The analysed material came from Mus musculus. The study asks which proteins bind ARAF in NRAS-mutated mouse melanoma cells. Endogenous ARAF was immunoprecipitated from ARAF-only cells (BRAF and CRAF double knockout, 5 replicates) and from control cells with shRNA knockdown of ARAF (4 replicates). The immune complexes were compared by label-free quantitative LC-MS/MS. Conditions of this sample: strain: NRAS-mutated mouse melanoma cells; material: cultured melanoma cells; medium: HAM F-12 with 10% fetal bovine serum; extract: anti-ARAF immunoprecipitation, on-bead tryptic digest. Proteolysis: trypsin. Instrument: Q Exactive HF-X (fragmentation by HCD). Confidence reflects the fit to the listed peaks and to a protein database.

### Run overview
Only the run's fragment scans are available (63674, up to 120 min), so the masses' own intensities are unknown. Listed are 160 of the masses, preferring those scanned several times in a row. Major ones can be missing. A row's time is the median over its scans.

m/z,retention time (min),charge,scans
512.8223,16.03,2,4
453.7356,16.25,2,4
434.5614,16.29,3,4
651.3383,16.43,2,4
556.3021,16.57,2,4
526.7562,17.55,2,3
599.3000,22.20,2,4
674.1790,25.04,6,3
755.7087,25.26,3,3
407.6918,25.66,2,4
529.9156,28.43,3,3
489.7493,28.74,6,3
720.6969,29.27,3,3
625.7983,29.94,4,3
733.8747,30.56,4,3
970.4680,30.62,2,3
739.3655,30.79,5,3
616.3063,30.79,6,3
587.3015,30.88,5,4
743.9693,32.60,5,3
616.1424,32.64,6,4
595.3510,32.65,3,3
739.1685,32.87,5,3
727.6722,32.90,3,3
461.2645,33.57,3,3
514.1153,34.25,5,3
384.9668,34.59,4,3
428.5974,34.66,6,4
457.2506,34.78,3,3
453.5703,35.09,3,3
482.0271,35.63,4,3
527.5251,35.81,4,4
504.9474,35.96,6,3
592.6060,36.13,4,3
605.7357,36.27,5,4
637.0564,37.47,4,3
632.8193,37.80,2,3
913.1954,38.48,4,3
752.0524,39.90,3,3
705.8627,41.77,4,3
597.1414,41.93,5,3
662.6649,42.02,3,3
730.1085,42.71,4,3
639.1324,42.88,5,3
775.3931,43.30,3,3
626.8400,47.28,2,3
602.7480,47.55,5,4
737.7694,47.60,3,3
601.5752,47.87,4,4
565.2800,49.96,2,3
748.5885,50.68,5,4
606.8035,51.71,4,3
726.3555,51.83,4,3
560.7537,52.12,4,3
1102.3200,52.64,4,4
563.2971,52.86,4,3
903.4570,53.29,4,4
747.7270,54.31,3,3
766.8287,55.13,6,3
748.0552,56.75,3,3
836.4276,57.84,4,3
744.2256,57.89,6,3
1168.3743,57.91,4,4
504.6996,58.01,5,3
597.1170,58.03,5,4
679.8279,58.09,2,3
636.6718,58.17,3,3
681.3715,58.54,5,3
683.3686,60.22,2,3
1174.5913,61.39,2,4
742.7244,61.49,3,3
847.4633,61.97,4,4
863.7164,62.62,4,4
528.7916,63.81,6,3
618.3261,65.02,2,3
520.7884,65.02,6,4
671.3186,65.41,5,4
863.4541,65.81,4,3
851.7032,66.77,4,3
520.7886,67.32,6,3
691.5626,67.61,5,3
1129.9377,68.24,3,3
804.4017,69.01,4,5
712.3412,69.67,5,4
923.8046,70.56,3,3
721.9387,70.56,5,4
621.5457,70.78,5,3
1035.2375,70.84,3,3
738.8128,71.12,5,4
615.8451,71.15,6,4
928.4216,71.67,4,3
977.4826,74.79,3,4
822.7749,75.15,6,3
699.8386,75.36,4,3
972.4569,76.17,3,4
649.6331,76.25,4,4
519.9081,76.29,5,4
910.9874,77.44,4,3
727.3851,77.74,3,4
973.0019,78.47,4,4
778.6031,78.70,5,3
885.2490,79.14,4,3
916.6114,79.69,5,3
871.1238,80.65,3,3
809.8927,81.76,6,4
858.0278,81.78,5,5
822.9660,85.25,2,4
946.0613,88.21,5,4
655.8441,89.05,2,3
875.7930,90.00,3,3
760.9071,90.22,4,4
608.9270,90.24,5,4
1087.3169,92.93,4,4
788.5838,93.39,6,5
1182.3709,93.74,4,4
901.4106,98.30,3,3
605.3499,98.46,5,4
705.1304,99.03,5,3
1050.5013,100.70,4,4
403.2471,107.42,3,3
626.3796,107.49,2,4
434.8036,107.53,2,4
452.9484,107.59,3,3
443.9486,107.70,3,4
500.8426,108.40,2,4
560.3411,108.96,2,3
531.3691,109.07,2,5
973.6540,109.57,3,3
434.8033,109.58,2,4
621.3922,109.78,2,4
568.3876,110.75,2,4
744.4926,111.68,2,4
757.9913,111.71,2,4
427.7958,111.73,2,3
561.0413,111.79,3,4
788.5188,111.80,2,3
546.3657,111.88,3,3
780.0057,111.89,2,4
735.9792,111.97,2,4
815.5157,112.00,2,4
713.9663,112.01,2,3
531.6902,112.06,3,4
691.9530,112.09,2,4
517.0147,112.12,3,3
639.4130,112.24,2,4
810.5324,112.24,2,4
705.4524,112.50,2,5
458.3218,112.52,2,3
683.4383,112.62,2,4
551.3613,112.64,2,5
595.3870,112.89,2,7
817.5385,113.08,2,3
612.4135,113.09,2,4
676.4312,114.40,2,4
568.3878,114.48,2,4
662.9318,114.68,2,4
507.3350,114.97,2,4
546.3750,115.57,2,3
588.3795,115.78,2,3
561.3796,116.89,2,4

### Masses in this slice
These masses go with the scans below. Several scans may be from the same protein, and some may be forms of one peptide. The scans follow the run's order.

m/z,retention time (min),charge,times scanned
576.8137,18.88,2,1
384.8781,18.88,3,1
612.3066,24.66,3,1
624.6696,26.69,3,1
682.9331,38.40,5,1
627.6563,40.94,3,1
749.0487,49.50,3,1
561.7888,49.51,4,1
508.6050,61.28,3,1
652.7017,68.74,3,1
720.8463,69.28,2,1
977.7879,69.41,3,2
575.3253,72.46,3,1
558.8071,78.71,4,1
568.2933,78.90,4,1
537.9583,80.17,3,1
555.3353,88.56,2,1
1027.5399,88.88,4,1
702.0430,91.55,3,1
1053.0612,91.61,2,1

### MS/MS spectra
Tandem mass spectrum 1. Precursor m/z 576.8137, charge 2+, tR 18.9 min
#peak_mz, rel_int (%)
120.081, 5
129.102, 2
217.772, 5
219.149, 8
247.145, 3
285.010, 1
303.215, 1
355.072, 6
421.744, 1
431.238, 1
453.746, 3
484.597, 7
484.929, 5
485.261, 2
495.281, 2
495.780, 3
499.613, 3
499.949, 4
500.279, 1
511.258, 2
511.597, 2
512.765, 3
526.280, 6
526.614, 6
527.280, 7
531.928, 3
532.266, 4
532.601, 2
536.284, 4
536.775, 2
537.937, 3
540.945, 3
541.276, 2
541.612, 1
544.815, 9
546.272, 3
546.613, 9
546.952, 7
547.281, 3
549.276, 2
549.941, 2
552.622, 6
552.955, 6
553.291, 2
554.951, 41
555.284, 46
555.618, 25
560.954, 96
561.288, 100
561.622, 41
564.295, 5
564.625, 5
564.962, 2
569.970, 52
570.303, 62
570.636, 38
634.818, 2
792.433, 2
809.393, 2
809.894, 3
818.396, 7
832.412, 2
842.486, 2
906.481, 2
Fragment ions: 544.815 p-CH4SO++, 219.149 a2, 527.280 y8++, 120.081 F immonium, 247.145 b2, 453.746 y7++, 906.481 y7, 495.281 y8-CH4SO++, 129.102 y1-H2O, 842.486 y7-CH4SO, 792.433 y6, 421.744 y7-CH4SO++, 303.215 y2
Proposed peptide: VFNDM(ox)KVRK
Estimated confidence: fairly high
From: Cofilin-1 (Cfl1, P18760) (or a close relative)

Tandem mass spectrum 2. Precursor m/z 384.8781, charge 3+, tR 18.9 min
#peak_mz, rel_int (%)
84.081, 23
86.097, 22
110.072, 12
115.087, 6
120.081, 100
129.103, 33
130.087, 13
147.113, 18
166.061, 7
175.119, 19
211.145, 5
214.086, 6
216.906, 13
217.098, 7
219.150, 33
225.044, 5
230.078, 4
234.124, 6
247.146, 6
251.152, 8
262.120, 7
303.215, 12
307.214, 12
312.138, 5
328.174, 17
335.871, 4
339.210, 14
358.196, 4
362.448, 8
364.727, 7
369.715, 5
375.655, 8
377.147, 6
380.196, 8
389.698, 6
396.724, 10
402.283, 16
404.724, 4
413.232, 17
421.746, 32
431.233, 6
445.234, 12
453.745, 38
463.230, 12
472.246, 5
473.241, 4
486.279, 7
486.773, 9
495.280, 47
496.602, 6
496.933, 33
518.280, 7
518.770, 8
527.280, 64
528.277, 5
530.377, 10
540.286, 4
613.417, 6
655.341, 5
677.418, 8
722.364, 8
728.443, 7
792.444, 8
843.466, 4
Same neutral mass as scan 1, at another charge and at about the same time. The peaks in common include scan 1's b2, y2, y6, y7++ and y8++.
Fragment ions: 120.081 F immonium, 527.280 y8++, 495.280 y8-CH4SO++, 453.745 y7++, 219.150 a2, 129.103 y1-H2O, 421.746 y7-CH4SO++, 84.081 K-NH3 immonium, 147.113 y1, 402.283 y3, 339.210 y5++, 130.087 y1-NH3, 307.214 y5-CH4SO++, 445.234 y7-NH3++, 303.215 y2, 530.377 y4, 396.724 y6++, 792.444 y6, 677.418 y5, 518.770 y8-NH3++, 518.280 y8-H2O++, 364.727 y6-CH4SO++, 262.120 int. FN, 728.443 y6-CH4SO, 377.147 int. FND, 247.146 b2, 613.417 y5-CH4SO, 234.124 int. FN-CO, 230.078 int. ND
Proposed peptide: VFNDM(ox)KVRK
Estimated confidence: high
From: Cofilin-1 (Cfl1, P18760) (or a close relative)

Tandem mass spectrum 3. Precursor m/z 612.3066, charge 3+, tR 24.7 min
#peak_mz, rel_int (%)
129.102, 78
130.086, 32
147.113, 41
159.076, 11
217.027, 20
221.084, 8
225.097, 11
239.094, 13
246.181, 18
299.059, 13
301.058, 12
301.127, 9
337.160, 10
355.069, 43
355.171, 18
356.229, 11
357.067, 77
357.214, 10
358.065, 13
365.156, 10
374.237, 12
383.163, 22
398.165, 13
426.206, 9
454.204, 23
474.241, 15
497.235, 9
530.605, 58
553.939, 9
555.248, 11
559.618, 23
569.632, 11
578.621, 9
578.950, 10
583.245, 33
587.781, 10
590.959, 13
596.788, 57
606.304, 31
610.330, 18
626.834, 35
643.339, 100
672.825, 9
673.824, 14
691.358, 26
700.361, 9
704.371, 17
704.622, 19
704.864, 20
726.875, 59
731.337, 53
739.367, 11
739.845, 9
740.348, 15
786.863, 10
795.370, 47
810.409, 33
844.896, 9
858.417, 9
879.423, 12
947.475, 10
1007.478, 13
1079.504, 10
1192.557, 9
Fragment ions: 643.339 y6, 129.102 y1-H2O, 726.875 y14++, 530.605 y15+++, 596.788 b12++, 731.337 b15++, 795.370 b16++, 147.113 y1, 626.834 y12++, 583.245 b6, 130.086 y1-NH3, 606.304 p-H2O+++, 691.358 y13++, 454.204 b5, 559.618 y16+++, 383.163 b4, 246.181 y2, 610.330 int. PLARGD, 355.171 a4, 740.348 y7-H2O, 673.824 b14++, 398.165 int. PGDQ, 374.237 y3, 159.076 b2, 555.248 a6, 225.097 int. SH, 356.229 y3-H2O, 578.950 y17+++ iso1, 365.156 b4-H2O, 357.214 y3-NH3, 587.781 b12-H2O++, 426.206 a5, 578.621 y17+++, 497.235 int. PGDQV, 844.896 b17++, 1192.557 b12, 858.417 y17-H2O++
Proposed peptide: TGSHAEPLARGDPGDQVK
Estimated confidence: high
From: Constitutive coactivator of PPAR-gamma-like protein 1 (FAM120A, Q6A0A9)

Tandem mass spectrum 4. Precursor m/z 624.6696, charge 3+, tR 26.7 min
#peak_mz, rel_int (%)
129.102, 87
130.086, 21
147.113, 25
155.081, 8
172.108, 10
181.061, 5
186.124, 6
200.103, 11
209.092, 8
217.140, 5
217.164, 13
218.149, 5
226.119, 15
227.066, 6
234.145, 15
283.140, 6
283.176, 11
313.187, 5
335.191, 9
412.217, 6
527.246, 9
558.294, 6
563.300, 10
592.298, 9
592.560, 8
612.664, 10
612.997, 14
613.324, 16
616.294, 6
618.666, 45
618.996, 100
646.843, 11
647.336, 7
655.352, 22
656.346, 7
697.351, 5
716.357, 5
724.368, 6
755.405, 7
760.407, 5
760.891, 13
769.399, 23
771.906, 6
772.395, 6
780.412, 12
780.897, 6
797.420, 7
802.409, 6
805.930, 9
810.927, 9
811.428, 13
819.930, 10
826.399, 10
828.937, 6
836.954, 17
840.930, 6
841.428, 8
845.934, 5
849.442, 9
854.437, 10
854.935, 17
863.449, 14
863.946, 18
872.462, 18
Fragment ions: 618.996 p-NH3+++, 129.102 y1-H2O, 618.666 p-H2O+++, 147.113 y1, 769.399 b14++, 655.352 b12++, 130.086 y1-NH3, 863.946 b16++ iso1, 872.462 y16++, 854.935 b16-NH3++, 836.954 y15++, 234.145 y2, 863.449 b16++, 811.428 b15-NH3++, 760.891 b14-NH3++, 780.412 y14++, 200.103 b2, 646.843 b12-NH3++, 819.930 b15++, 854.437 b16-H2O++, 172.108 a2, 563.300 y5, 335.191 y3, 810.927 b15-H2O++, 771.906 y14-NH3++, 760.407 b14-H2O++, 313.187 b3
Proposed peptide: QAILAAQRRGEDVETSK
Estimated confidence: fairly high
From: Endothelial differentiation-related factor 1 (Edf1, Q9JMG1)

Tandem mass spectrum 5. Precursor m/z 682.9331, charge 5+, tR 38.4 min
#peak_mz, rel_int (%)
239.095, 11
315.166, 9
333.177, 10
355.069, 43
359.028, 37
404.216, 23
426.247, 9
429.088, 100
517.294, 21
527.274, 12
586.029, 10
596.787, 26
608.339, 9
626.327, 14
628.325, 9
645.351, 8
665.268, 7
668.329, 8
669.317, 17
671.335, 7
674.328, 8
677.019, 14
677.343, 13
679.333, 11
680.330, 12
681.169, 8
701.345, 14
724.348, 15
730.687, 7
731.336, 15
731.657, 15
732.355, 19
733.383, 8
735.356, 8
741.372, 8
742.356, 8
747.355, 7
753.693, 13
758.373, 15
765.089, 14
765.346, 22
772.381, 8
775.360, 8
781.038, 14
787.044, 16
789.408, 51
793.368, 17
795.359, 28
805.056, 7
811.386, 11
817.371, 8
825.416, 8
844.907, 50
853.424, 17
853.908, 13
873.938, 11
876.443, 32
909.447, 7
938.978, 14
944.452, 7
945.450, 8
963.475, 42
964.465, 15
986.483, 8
Compared with scan 3, this peptide measures about 1575.73 Da heavier. Shared peaks include that scan's b12++, b15++, b16++ and b17++.
Fragment ions: 789.408 y8, 844.907 b17++, 963.475 y10, 876.443 y9, 795.359 b16++, 596.787 b12++, 404.216 y4, 517.294 y5, 853.424 y18-NH3++, 731.336 b15++, 701.345 b21+++, 679.333 p-H2O^5, 333.177 y3, 315.166 y3-H2O, 628.325 y6-NH3, 775.360 b8-H2O, 986.483 y30+++, 945.450 y10-H2O, 645.351 y6, 772.381 y8-NH3
Proposed peptide: TGSHAEPLARGDPGDQVKVEGSSTASSGSQLAEGK
Estimated confidence: fairly high
From: Constitutive coactivator of PPAR-gamma-like protein 1 (FAM120A, Q6A0A9)

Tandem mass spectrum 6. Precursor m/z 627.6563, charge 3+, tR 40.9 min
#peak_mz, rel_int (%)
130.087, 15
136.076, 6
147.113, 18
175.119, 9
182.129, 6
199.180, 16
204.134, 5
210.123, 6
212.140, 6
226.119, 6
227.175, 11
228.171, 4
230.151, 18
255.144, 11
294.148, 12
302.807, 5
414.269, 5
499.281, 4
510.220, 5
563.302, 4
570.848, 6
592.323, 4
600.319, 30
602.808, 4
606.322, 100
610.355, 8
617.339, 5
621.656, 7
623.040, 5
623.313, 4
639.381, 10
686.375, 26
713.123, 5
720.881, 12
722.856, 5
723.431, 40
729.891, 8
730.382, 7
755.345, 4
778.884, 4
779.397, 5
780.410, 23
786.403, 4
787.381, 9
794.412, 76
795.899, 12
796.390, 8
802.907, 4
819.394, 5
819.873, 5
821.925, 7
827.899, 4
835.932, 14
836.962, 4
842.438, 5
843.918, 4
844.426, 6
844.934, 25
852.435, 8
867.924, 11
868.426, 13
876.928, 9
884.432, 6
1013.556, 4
Fragment ions: 606.322 p-CH4SO+++, 794.412 b13++, 686.375 b11++, 147.113 y1, 230.151 y2-CH4SO, 199.180 a2, 130.087 y1-NH3, 868.426 b14++ iso1, 294.148 y2, 795.899 y13-CH4SO++, 720.881 b12-H2O++, 227.175 b2, 867.924 b14++, 729.891 b12++, 852.435 y14-CH4SO++, 621.656 p-H2O+++, 136.076 Y immonium, 884.432 y14++, 819.394 y13-NH3++, 510.220 y4, 827.899 y13++
Proposed peptide: LLEYLRTRPNDSEM(ox)K
Estimated confidence: fairly high
From: Myb-binding protein 1A (Mybbp1a, Q7TPV4)

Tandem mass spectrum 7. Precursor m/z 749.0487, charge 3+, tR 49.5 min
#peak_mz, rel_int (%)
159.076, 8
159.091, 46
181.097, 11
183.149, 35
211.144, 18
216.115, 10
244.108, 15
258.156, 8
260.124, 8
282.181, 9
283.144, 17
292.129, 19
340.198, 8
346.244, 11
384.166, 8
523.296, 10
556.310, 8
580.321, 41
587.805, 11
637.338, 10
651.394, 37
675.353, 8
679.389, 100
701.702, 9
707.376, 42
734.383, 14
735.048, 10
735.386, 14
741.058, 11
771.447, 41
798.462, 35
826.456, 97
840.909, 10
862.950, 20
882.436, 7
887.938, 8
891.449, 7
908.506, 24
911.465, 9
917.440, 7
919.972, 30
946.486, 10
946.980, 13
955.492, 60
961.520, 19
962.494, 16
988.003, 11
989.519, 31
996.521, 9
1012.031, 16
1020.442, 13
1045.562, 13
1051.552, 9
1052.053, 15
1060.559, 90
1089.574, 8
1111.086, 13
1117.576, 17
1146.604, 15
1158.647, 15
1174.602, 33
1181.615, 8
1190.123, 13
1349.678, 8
Fragment ions: 1020.442 y10, 840.909 b16-H2O++, 556.310 b10++, 159.076 b2, 917.440 y9
Proposed peptide: ASREKTPLIDLCDGQAEQAAK with an M+1 precursor
Estimated confidence: low
From: Constitutive coactivator of PPAR-gamma-like protein 1 (FAM120A, Q6A0A9), if the peptide is right

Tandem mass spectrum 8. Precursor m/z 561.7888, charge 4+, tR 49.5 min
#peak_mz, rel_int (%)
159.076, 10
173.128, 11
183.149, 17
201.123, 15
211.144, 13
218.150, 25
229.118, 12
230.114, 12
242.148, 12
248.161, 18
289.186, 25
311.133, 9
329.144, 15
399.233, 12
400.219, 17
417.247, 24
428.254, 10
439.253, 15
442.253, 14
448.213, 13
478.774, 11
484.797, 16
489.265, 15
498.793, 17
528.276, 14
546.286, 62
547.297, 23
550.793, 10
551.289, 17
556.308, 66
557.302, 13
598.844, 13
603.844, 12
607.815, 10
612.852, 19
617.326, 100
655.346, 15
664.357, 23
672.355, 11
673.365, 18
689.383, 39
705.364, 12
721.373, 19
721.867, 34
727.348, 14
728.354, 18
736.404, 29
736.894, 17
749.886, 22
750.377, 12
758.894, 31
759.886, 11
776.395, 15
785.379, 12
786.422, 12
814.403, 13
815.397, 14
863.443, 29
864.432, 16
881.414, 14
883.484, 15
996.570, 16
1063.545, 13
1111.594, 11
Fragment ions: 617.326 y6, 556.308 b10++, 546.286 y5, 721.867 b13++, 218.150 y2, 289.186 y3, 417.247 y4, 664.357 b12++, 547.297 b10-H2O++, 612.852 b11++, 673.365 b6, 728.354 y7-NH3, 498.793 b9++, 400.219 y4-NH3, 183.149 int. PL-CO, 996.570 b9, 655.346 b6-H2O, 883.484 b8, 439.253 int. PLID, 201.123 y2-NH3, 329.144 int. QAE, 528.276 y5-H2O, 442.253 b8++, 211.144 int. PL, 814.403 b15++, 785.379 y8-NH3, 399.233 y4-H2O, 603.844 b11-H2O++, 750.377 b14++, 229.118 int. ID, 1111.594 b10, 159.076 b2, 311.133 int. QAE-H2O
Proposed peptide: ASREKTPLIDLCDGQAEQAAK
Estimated confidence: high
From: Constitutive coactivator of PPAR-gamma-like protein 1 (FAM120A, Q6A0A9)

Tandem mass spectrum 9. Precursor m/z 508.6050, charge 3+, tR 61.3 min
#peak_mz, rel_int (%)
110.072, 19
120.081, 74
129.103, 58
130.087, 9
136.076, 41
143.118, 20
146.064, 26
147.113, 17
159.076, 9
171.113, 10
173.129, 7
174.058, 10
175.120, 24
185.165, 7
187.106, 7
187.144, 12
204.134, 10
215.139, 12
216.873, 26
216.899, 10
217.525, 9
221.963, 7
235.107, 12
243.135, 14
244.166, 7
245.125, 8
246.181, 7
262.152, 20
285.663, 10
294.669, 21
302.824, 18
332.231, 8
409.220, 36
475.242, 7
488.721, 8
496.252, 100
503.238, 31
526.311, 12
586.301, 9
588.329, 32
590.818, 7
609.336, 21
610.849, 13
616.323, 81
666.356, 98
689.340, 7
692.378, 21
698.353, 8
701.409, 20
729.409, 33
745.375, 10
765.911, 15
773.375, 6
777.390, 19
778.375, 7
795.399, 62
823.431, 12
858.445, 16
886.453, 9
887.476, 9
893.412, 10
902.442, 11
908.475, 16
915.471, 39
Fragment ions: 496.252 y4, 666.356 y6, 616.323 b5, 120.081 F immonium, 795.399 y7, 915.471 b8, 409.220 y3, 729.409 b6, 588.329 a5, 503.238 b4, 175.120 y1, 609.336 y5, 262.152 y2, 701.409 a6, 143.118 int. GL-CO, 777.390 y7-H2O, 908.475 y8, 858.445 b7, 243.135 int. LE, 235.107 int. SF, 215.139 int. LE-CO, 171.113 int. GL, 887.476 a8, 245.125 y2-NH3, 778.375 y7-NH3, 475.242 a4
Proposed peptide: MRQSILEGLSFSR
Estimated confidence: high
From: Constitutive coactivator of PPAR-gamma-like protein 1 (FAM120A, Q6A0A9)

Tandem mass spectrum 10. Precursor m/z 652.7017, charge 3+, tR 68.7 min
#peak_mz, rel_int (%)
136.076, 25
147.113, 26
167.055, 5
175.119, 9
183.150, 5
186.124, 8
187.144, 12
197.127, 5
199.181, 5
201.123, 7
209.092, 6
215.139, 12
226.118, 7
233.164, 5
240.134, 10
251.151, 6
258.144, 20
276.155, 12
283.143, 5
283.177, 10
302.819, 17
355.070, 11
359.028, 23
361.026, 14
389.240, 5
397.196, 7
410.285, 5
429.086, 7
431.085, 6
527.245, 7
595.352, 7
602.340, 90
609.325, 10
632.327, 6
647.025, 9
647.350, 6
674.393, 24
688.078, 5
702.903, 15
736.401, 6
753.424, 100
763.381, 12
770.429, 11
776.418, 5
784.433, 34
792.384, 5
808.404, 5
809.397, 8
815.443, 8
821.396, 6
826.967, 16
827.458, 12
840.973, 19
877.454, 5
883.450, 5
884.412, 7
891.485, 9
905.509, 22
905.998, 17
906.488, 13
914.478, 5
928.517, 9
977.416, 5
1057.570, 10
Fragment ions: 753.424 b7, 602.340 y10++, 784.433 b14++, 147.113 y1, 136.076 Y immonium, 674.393 b12++, 258.144 y2-H2O, 840.973 b15++, 702.903 b13++, 276.155 y2, 609.325 y5, 891.485 y16-H2O++, 647.025 p-NH3+++, 201.123 int. LS, 821.396 y7, 736.401 b7-NH3, 389.240 y3
Proposed peptide: RLSLPADIRIPDGYLEK
Estimated confidence: fairly high
From: Cyclin-dependent kinase 17 (Cdk17, Q8K0D0)

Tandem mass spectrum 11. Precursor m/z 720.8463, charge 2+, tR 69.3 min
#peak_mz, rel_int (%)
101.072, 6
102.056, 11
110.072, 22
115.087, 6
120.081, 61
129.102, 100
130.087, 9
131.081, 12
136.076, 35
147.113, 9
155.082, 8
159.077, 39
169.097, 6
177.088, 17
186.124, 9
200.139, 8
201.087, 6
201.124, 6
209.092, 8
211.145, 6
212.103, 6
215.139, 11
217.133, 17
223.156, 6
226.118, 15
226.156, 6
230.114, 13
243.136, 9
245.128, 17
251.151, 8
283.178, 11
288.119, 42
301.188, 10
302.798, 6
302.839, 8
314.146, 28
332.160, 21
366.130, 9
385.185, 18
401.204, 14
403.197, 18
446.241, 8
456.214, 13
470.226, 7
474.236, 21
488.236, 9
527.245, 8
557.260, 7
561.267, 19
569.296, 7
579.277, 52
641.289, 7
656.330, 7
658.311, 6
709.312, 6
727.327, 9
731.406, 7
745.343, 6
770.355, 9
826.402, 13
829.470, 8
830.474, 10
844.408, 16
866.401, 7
Fragment ions: 120.081 F immonium, 579.277 y6, 288.119 b3, 159.077 b2, 474.236 int. PFSAA, 332.160 int. PFS, 561.267 y6-H2O, 403.197 int. PFSA, 177.088 y2, 844.408 b9-H2O, 401.204 b4, 230.114 y3-H2O, 131.081 a2, 102.056 E immonium, 488.236 b5, 557.260 b6-H2O, 470.226 b5-H2O, 658.311 b7-H2O, 745.343 b8-H2O
Proposed peptide: SAELSSTSVPFSAAS
Estimated confidence: fairly high
From: Transcription factor MafK (Mafk, Q61827)

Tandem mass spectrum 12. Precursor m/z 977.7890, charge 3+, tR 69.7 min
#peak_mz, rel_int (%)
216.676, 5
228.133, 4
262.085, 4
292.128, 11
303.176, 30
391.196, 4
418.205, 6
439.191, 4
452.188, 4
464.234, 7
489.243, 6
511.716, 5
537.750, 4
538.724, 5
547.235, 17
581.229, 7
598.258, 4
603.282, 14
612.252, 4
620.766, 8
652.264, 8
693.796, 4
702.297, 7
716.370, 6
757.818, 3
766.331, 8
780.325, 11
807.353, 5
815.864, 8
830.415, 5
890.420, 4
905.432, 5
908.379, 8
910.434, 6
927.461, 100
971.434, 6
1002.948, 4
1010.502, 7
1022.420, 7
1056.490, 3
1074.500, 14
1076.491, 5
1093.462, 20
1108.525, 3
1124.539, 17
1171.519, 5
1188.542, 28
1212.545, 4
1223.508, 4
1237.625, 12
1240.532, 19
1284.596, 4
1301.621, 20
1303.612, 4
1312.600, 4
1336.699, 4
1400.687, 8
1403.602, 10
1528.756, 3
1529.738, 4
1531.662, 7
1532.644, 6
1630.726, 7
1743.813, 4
Fragment ions: none made
Proposed peptide: unknown

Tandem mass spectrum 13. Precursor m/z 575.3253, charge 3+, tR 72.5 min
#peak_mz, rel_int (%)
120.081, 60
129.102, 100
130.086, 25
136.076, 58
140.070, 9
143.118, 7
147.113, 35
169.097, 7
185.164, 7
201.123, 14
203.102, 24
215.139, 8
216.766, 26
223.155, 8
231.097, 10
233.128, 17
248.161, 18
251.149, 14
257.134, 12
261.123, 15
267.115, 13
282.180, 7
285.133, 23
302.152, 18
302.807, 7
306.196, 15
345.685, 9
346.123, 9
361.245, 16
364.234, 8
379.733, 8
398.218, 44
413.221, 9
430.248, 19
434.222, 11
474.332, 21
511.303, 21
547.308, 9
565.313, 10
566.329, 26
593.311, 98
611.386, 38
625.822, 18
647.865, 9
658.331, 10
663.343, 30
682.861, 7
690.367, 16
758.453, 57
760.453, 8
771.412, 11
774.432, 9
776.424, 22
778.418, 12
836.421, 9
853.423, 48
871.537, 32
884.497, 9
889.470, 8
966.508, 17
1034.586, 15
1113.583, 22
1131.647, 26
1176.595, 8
Fragment ions: 129.102 y1-H2O, 593.311 b5, 120.081 F immonium, 136.076 Y immonium, 758.453 y6, 853.423 b7, 398.218 int. IFH, 611.386 y5, 147.113 y1, 871.537 y7, 566.329 y9++, 1131.647 y9, 130.086 y1-NH3, 285.133 int. FH, 1113.583 b9, 474.332 y4, 511.303 int. IFHI, 430.248 b4, 248.161 y2, 302.152 int. GLM, 625.822 b10++, 966.508 b8, 233.128 int. YP-CO, 361.245 y3, 690.367 b6, 261.123 int. YP, 306.196 y5++, 251.149 int. HI, 771.412 int. PYIFHI, 565.313 a5, 658.331 int. PYIFH, 647.865 y10++, 413.221 b4-NH3, 345.685 b6++, 223.155 int. HI-CO, 215.139 int. LT, 364.234 int. HIL, 379.733 y6++, 169.097 b2-NH3, 282.180 b3-NH3
Proposed peptide: KGLMYPYIFHILTK
Estimated confidence: high
From: Constitutive coactivator of PPAR-gamma-like protein 1 (FAM120A, Q6A0A9)

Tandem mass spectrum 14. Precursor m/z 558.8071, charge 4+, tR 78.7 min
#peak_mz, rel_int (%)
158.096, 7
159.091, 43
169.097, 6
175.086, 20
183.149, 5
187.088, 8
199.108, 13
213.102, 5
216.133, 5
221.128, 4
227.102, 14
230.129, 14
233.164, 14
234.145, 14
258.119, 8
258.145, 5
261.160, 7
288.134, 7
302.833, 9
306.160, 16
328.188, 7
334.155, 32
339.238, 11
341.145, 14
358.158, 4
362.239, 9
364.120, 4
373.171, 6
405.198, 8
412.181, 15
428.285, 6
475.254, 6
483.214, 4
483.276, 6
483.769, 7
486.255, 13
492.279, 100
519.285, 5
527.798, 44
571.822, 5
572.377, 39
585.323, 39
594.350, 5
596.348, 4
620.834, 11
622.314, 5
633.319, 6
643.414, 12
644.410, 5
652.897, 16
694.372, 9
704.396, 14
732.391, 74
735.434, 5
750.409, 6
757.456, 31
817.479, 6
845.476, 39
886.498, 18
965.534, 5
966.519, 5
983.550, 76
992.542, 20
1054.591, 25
Fragment ions: 492.279 y9++, 983.550 y9, 732.391 b6, 527.798 y10++, 159.091 W immonium, 572.377 y5, 585.323 b5, 845.476 b7, 334.155 int. FW, 757.456 y7, 1054.591 y10, 992.542 b8, 886.498 y8, 306.160 int. FW-CO, 412.181 int. APEN, 227.102 int. PE, 704.396 a6, 233.164 int. FI-CO, 234.145 y2, 341.145 int. PEN, 199.108 int. PE-CO, 486.255 b4, 643.414 y6, 339.238 int. PLK, 620.834 y11++, 694.372 y12++, 362.239 y3, 187.088 b3++, 328.188 int. DLV, 483.769 y9-NH3++, 261.160 int. FI, 817.479 a7, 169.097 int. AP, 373.171 b3, 483.276 y9-H2O++, 475.254 int. DLVF, 519.285 y10-NH3++, 966.519 y9-NH3, 258.145 b2, 622.314 int. PENAPL, 216.133 y2-H2O, 965.534 y9-H2O, 358.158 int. EDL
Proposed peptide: KEDLVFIFWAPENAPLKSK
Estimated confidence: high
From: Cofilin-1 (Cfl1, P18760)

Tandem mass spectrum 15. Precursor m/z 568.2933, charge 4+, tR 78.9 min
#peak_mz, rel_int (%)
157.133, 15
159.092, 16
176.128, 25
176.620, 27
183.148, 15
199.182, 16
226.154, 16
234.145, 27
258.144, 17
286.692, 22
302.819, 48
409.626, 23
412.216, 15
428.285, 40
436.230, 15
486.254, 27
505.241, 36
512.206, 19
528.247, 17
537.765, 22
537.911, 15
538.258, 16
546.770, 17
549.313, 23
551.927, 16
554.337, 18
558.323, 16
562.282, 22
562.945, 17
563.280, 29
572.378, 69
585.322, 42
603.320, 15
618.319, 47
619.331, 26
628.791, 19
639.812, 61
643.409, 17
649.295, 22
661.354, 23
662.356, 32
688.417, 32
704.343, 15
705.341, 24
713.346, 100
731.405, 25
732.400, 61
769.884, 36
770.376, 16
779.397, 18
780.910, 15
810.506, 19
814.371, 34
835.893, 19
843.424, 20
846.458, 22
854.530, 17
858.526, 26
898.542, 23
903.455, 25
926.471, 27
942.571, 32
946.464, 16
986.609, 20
Compared with scan 14, this peptide measures about 37.94 Da heavier. Recurring here: that scan's b2, b4, b5, b6, y2, y5 and y6. Shifted by that mass, divided by the ion's charge: that scan's y10++ to 546.770, y11++ to 639.812, y12++ to 713.346.
Fragment ions: 713.346 y12++, 572.378 y5, 732.400 b6, 639.812 y11++, 585.322 b5, 769.884 y13++, 814.371 b13++, 234.145 y2, 486.254 b4, 537.765 y10-H2O++, 286.692 y5++, 843.424 y14++, 546.770 y10++, 258.144 b2, 643.409 y6, 946.464 b16-NH3++, 538.258 y10-NH3++, 159.092 W immonium, 704.343 y12-H2O++
Proposed peptide: KEDLVFIFWAPENAPLKSK plus a calcium ion in place of two protons (+37.947 Da), site not determined
Estimated confidence: fairly high
From: Cofilin-1 (Cfl1, P18760)

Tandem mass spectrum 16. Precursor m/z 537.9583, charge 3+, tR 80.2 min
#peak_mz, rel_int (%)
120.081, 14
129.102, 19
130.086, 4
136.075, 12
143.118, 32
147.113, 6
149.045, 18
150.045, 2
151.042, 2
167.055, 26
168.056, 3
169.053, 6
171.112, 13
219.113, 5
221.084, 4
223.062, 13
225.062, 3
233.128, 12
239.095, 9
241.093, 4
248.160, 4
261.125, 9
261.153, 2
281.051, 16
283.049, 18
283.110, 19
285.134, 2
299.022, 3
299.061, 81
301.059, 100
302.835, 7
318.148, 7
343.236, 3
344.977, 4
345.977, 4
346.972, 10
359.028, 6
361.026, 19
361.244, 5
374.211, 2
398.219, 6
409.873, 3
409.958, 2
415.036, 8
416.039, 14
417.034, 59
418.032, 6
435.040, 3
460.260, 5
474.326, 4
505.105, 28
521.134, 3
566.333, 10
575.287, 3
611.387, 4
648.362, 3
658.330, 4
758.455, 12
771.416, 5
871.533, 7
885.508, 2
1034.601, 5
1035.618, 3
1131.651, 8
Compared with scan 13, the neutral mass is about 112.10 Da lighter. Recurring here: scan 13's y2, y3, y4, y5, y6, y7, y9 and y9++. Shifted by that mass: scan 13's b4 to 318.148 (b3 here).
Fragment ions: 143.118 a2, 129.102 y1-H2O, 120.081 F immonium, 171.112 b2, 136.075 Y immonium, 758.455 y6, 566.333 y9++, 1131.651 y9, 871.533 y7, 318.148 b3, 398.219 int. IFH, 147.113 y1, 1034.601 y8, 361.244 y3, 771.416 int. PYIFHI, 611.387 y5, 658.330 int. PYIFH, 130.086 y1-NH3, 248.160 y2, 474.326 y4, 343.236 y3-H2O
Proposed peptide: GLM(ox)YPYIFHILTK
Estimated confidence: high
From: Constitutive coactivator of PPAR-gamma-like protein 1 (FAM120A, Q6A0A9)

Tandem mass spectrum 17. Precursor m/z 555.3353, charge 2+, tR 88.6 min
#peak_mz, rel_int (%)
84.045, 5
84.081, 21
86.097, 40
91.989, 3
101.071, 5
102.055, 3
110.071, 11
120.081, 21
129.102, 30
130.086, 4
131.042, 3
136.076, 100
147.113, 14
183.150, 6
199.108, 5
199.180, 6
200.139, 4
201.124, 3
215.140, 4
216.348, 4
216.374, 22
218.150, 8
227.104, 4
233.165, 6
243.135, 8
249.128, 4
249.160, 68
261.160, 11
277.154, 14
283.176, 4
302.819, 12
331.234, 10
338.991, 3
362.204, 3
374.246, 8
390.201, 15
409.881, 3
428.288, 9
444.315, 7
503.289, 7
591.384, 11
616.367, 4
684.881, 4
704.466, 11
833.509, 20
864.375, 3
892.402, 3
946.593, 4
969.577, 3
Fragment ions: 136.076 Y immonium, 249.160 a2, 86.097 L/I immonium, 129.102 y1-H2O, 84.081 K-NH3 immonium, 120.081 F immonium, 833.509 y7, 390.201 int. ELF, 147.113 y1, 277.154 b2, 591.384 y5, 704.466 y6, 261.160 int. LF, 331.234 y3, 218.150 y2, 243.135 int. LE, 444.315 y4, 233.165 int. LF-CO, 84.045 E-H2O immonium, 946.593 y8, 130.086 y1-NH3, 200.139 y2-H2O, 215.140 int. LE-CO, 102.055 E immonium, 201.124 y2-NH3
Proposed peptide: YLELFLLAK
Estimated confidence: high
From: Myb-binding protein 1A (Mybbp1a, Q7TPV4)

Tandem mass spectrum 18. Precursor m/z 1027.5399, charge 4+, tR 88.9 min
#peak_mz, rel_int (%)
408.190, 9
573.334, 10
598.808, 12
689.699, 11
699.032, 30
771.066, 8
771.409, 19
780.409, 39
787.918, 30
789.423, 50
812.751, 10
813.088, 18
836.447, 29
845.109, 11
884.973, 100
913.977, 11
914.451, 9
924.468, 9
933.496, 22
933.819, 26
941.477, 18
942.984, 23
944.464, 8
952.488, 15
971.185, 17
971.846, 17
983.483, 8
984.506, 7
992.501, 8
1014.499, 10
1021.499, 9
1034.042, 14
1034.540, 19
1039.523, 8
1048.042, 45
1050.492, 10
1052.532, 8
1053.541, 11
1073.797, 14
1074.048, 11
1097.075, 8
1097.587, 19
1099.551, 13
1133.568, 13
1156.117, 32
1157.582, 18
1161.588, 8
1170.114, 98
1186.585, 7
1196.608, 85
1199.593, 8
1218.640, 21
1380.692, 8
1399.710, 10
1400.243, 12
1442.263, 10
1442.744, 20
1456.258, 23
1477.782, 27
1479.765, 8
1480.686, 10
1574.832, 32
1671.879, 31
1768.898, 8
Fragment ions: 884.973 y16++, 1170.114 b20++, 1196.608 y10, 789.423 y7, 1048.042 b18++, 780.409 b20+++, 1574.832 y14, 1671.879 y15, 699.032 b18+++, 787.918 y14++, 836.447 y15++, 1477.782 y13, 1456.258 b26++, 942.984 b16++, 933.496 b25+++, 1218.640 b21++, 771.409 y7-H2O, 1097.587 b10-H2O, 813.088 b21+++ iso1, 971.185 b26+++, 952.488 y8, 1099.551 y9, 598.808 y10++, 845.109 b22+++, 1399.710 b25++, 573.334 int. PPPPAL, 812.751 b21+++, 408.190 int. PFY, 1161.588 b20-NH3++, 1039.523 b18-NH3++
Proposed peptide: MRQSILEGLSFSRQNHPLPFPPPPALPFYPASVYPR
Estimated confidence: fairly high
From: Constitutive coactivator of PPAR-gamma-like protein 1 (FAM120A, Q6A0A9)

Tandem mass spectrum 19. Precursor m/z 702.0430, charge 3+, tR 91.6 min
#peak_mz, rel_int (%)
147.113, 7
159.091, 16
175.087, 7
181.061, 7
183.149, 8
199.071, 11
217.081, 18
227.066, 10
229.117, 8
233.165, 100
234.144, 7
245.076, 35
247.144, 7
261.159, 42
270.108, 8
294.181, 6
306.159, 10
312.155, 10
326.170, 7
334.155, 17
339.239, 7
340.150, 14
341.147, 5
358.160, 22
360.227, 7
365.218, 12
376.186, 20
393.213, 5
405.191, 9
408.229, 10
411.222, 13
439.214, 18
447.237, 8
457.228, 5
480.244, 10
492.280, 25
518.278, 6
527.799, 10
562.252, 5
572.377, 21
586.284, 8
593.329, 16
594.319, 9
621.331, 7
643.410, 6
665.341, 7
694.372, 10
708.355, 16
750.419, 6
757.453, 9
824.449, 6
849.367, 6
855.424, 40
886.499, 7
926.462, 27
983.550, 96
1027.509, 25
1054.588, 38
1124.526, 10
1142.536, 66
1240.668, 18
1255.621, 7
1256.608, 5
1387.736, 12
Relative to scan 14, the neutral mass is about 128.09 Da lighter. Shared peaks include scan 14's y6, y7, y8, y9, y9++, y10, y10++ and y12++. Moved by the same mass: scan 14's b3 to 245.076 (b2 here), b4 to 358.160 (b3 here), b5 to 457.228 (b4 here).
Fragment ions: 983.550 y9, 1054.588 y10, 245.076 b2, 492.280 y9++, 358.160 b3, 572.377 y5, 217.081 a2, 1240.668 y11, 439.214 b4-H2O, 334.155 int. FW, 159.091 W immonium, 340.150 b3-H2O, 1387.736 y12, 694.372 y12++, 227.066 b2-H2O, 408.229 int. FIF, 527.799 y10++, 306.159 int. FW-CO, 405.191 int. FWA, 757.453 y7, 586.284 b5-H2O, 447.237 int. IFW, 229.117 int. DL, 247.144 int. VF, 360.227 int. LVF, 147.113 y1, 339.239 int. PLK, 886.499 y8, 234.144 y2, 518.278 int. IFWA, 643.410 y6, 824.449 y14++, 341.147 int. PEN, 457.228 b4
Proposed peptide: EDLVFIFWAPENAPLKSK
Estimated confidence: high
From: Cofilin-1 (Cfl1, P18760)
Likely also present: FLDTAFDLDAFK (2+), giving 261.159 b2, 294.181 y2, 365.218 y3, 376.186 b3, 480.244 y4, 593.329 y5, 708.355 y6, 855.424 y7, 926.462 y8, 1027.509 y9, 1142.536 y10, 1255.621 y11

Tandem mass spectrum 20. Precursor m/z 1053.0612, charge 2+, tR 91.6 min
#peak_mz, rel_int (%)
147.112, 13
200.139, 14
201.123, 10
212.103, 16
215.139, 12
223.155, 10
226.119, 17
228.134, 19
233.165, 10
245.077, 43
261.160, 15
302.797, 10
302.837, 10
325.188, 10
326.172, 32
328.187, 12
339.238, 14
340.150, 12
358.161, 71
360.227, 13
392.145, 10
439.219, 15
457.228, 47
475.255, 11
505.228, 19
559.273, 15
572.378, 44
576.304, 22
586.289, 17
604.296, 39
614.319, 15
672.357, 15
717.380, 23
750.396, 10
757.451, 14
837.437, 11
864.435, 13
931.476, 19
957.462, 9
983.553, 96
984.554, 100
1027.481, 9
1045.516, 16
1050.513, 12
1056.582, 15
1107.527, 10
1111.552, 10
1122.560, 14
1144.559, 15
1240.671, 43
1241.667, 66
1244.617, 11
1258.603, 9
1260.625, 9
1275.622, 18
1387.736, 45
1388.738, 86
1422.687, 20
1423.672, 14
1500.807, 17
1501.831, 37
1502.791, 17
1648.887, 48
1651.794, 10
Fragment ions: 984.554 y9 iso1, 983.553 y9, 1388.738 y12 iso1, 358.161 b3, 1241.667 y11 iso1, 457.228 b4, 1387.736 y12, 572.378 y5, 245.077 b2, 1240.671 y11, 604.296 b5, 717.380 b6, 576.304 a5, 1500.807 y13, 586.289 b5-H2O, 439.219 b4-H2O, 339.238 int. PLK, 757.451 y7, 147.112 y1, 864.435 b7, 360.227 int. LVF, 328.187 int. DLV, 340.150 b3-H2O, 1050.513 b8, 475.255 int. DLVF
Proposed peptide: EDLVFIFWAPENAPLKSK with an M+1 precursor
Estimated confidence: high
From: Cofilin-1 (Cfl1, P18760)

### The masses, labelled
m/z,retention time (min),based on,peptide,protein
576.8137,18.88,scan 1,VFNDM(ox)KVRK,Cfl1 (or a close relative)
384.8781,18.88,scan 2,VFNDM(ox)KVRK,Cfl1 (or a close relative)
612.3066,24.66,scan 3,TGSHAEPLARGDPGDQVK,FAM120A
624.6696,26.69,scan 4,QAILAAQRRGEDVETSK,Edf1
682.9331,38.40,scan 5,TGSHAEPLARGDPGDQVKVEGSSTASSGSQLAEGK,FAM120A
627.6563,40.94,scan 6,LLEYLRTRPNDSEM(ox)K,Mybbp1a
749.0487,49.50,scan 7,ASREKTPLIDLCDGQAEQAAK with an M+1 precursor (uncertain),"FAM120A, if the peptide is right"
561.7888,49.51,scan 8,ASREKTPLIDLCDGQAEQAAK,FAM120A
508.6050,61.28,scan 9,MRQSILEGLSFSR,FAM120A
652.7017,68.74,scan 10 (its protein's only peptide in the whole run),RLSLPADIRIPDGYLEK,Cdk17 (rests on one peptide)
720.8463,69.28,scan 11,SAELSSTSVPFSAAS,Mafk
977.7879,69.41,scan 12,unknown,-
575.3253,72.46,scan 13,KGLMYPYIFHILTK,FAM120A
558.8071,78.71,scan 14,KEDLVFIFWAPENAPLKSK,Cfl1
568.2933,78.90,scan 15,KEDLVFIFWAPENAPLKSK with a calcium ion in place of two protons (+37.947 Da) (unlocalised),Cfl1
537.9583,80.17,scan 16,GLM(ox)YPYIFHILTK,FAM120A
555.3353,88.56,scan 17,YLELFLLAK,Mybbp1a
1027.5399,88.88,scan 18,MRQSILEGLSFSRQNHPLPFPPPPALPFYPASVYPR,FAM120A
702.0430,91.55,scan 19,EDLVFIFWAPENAPLKSK,Cfl1
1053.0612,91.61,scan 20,EDLVFIFWAPENAPLKSK with an M+1 precursor,Cfl1

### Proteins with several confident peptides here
- Scans 1, 2, 14, 15, 19 and 20: 3 peptides of Cofilin-1 (Cfl1, P18760). These scans cover residues 14-22 and 96-114 of its 166 residues. 1 of the peptides could also come from a close relative.
- Scans 3, 5, 8, 9, 13, 16 and 18: 7 peptides of Constitutive coactivator of PPAR-gamma-like protein 1 (FAM120A, Q6A0A9). These scans cover residues 483-517, 563-576, 812-832 and 836-871 of its 1112 residues. Scan 7 may belong here too.
- Scans 6 and 17: 2 peptides of Myb-binding protein 1A (Mybbp1a, Q7TPV4). These scans cover residues 55-69 and 212-220 of its 1344 residues.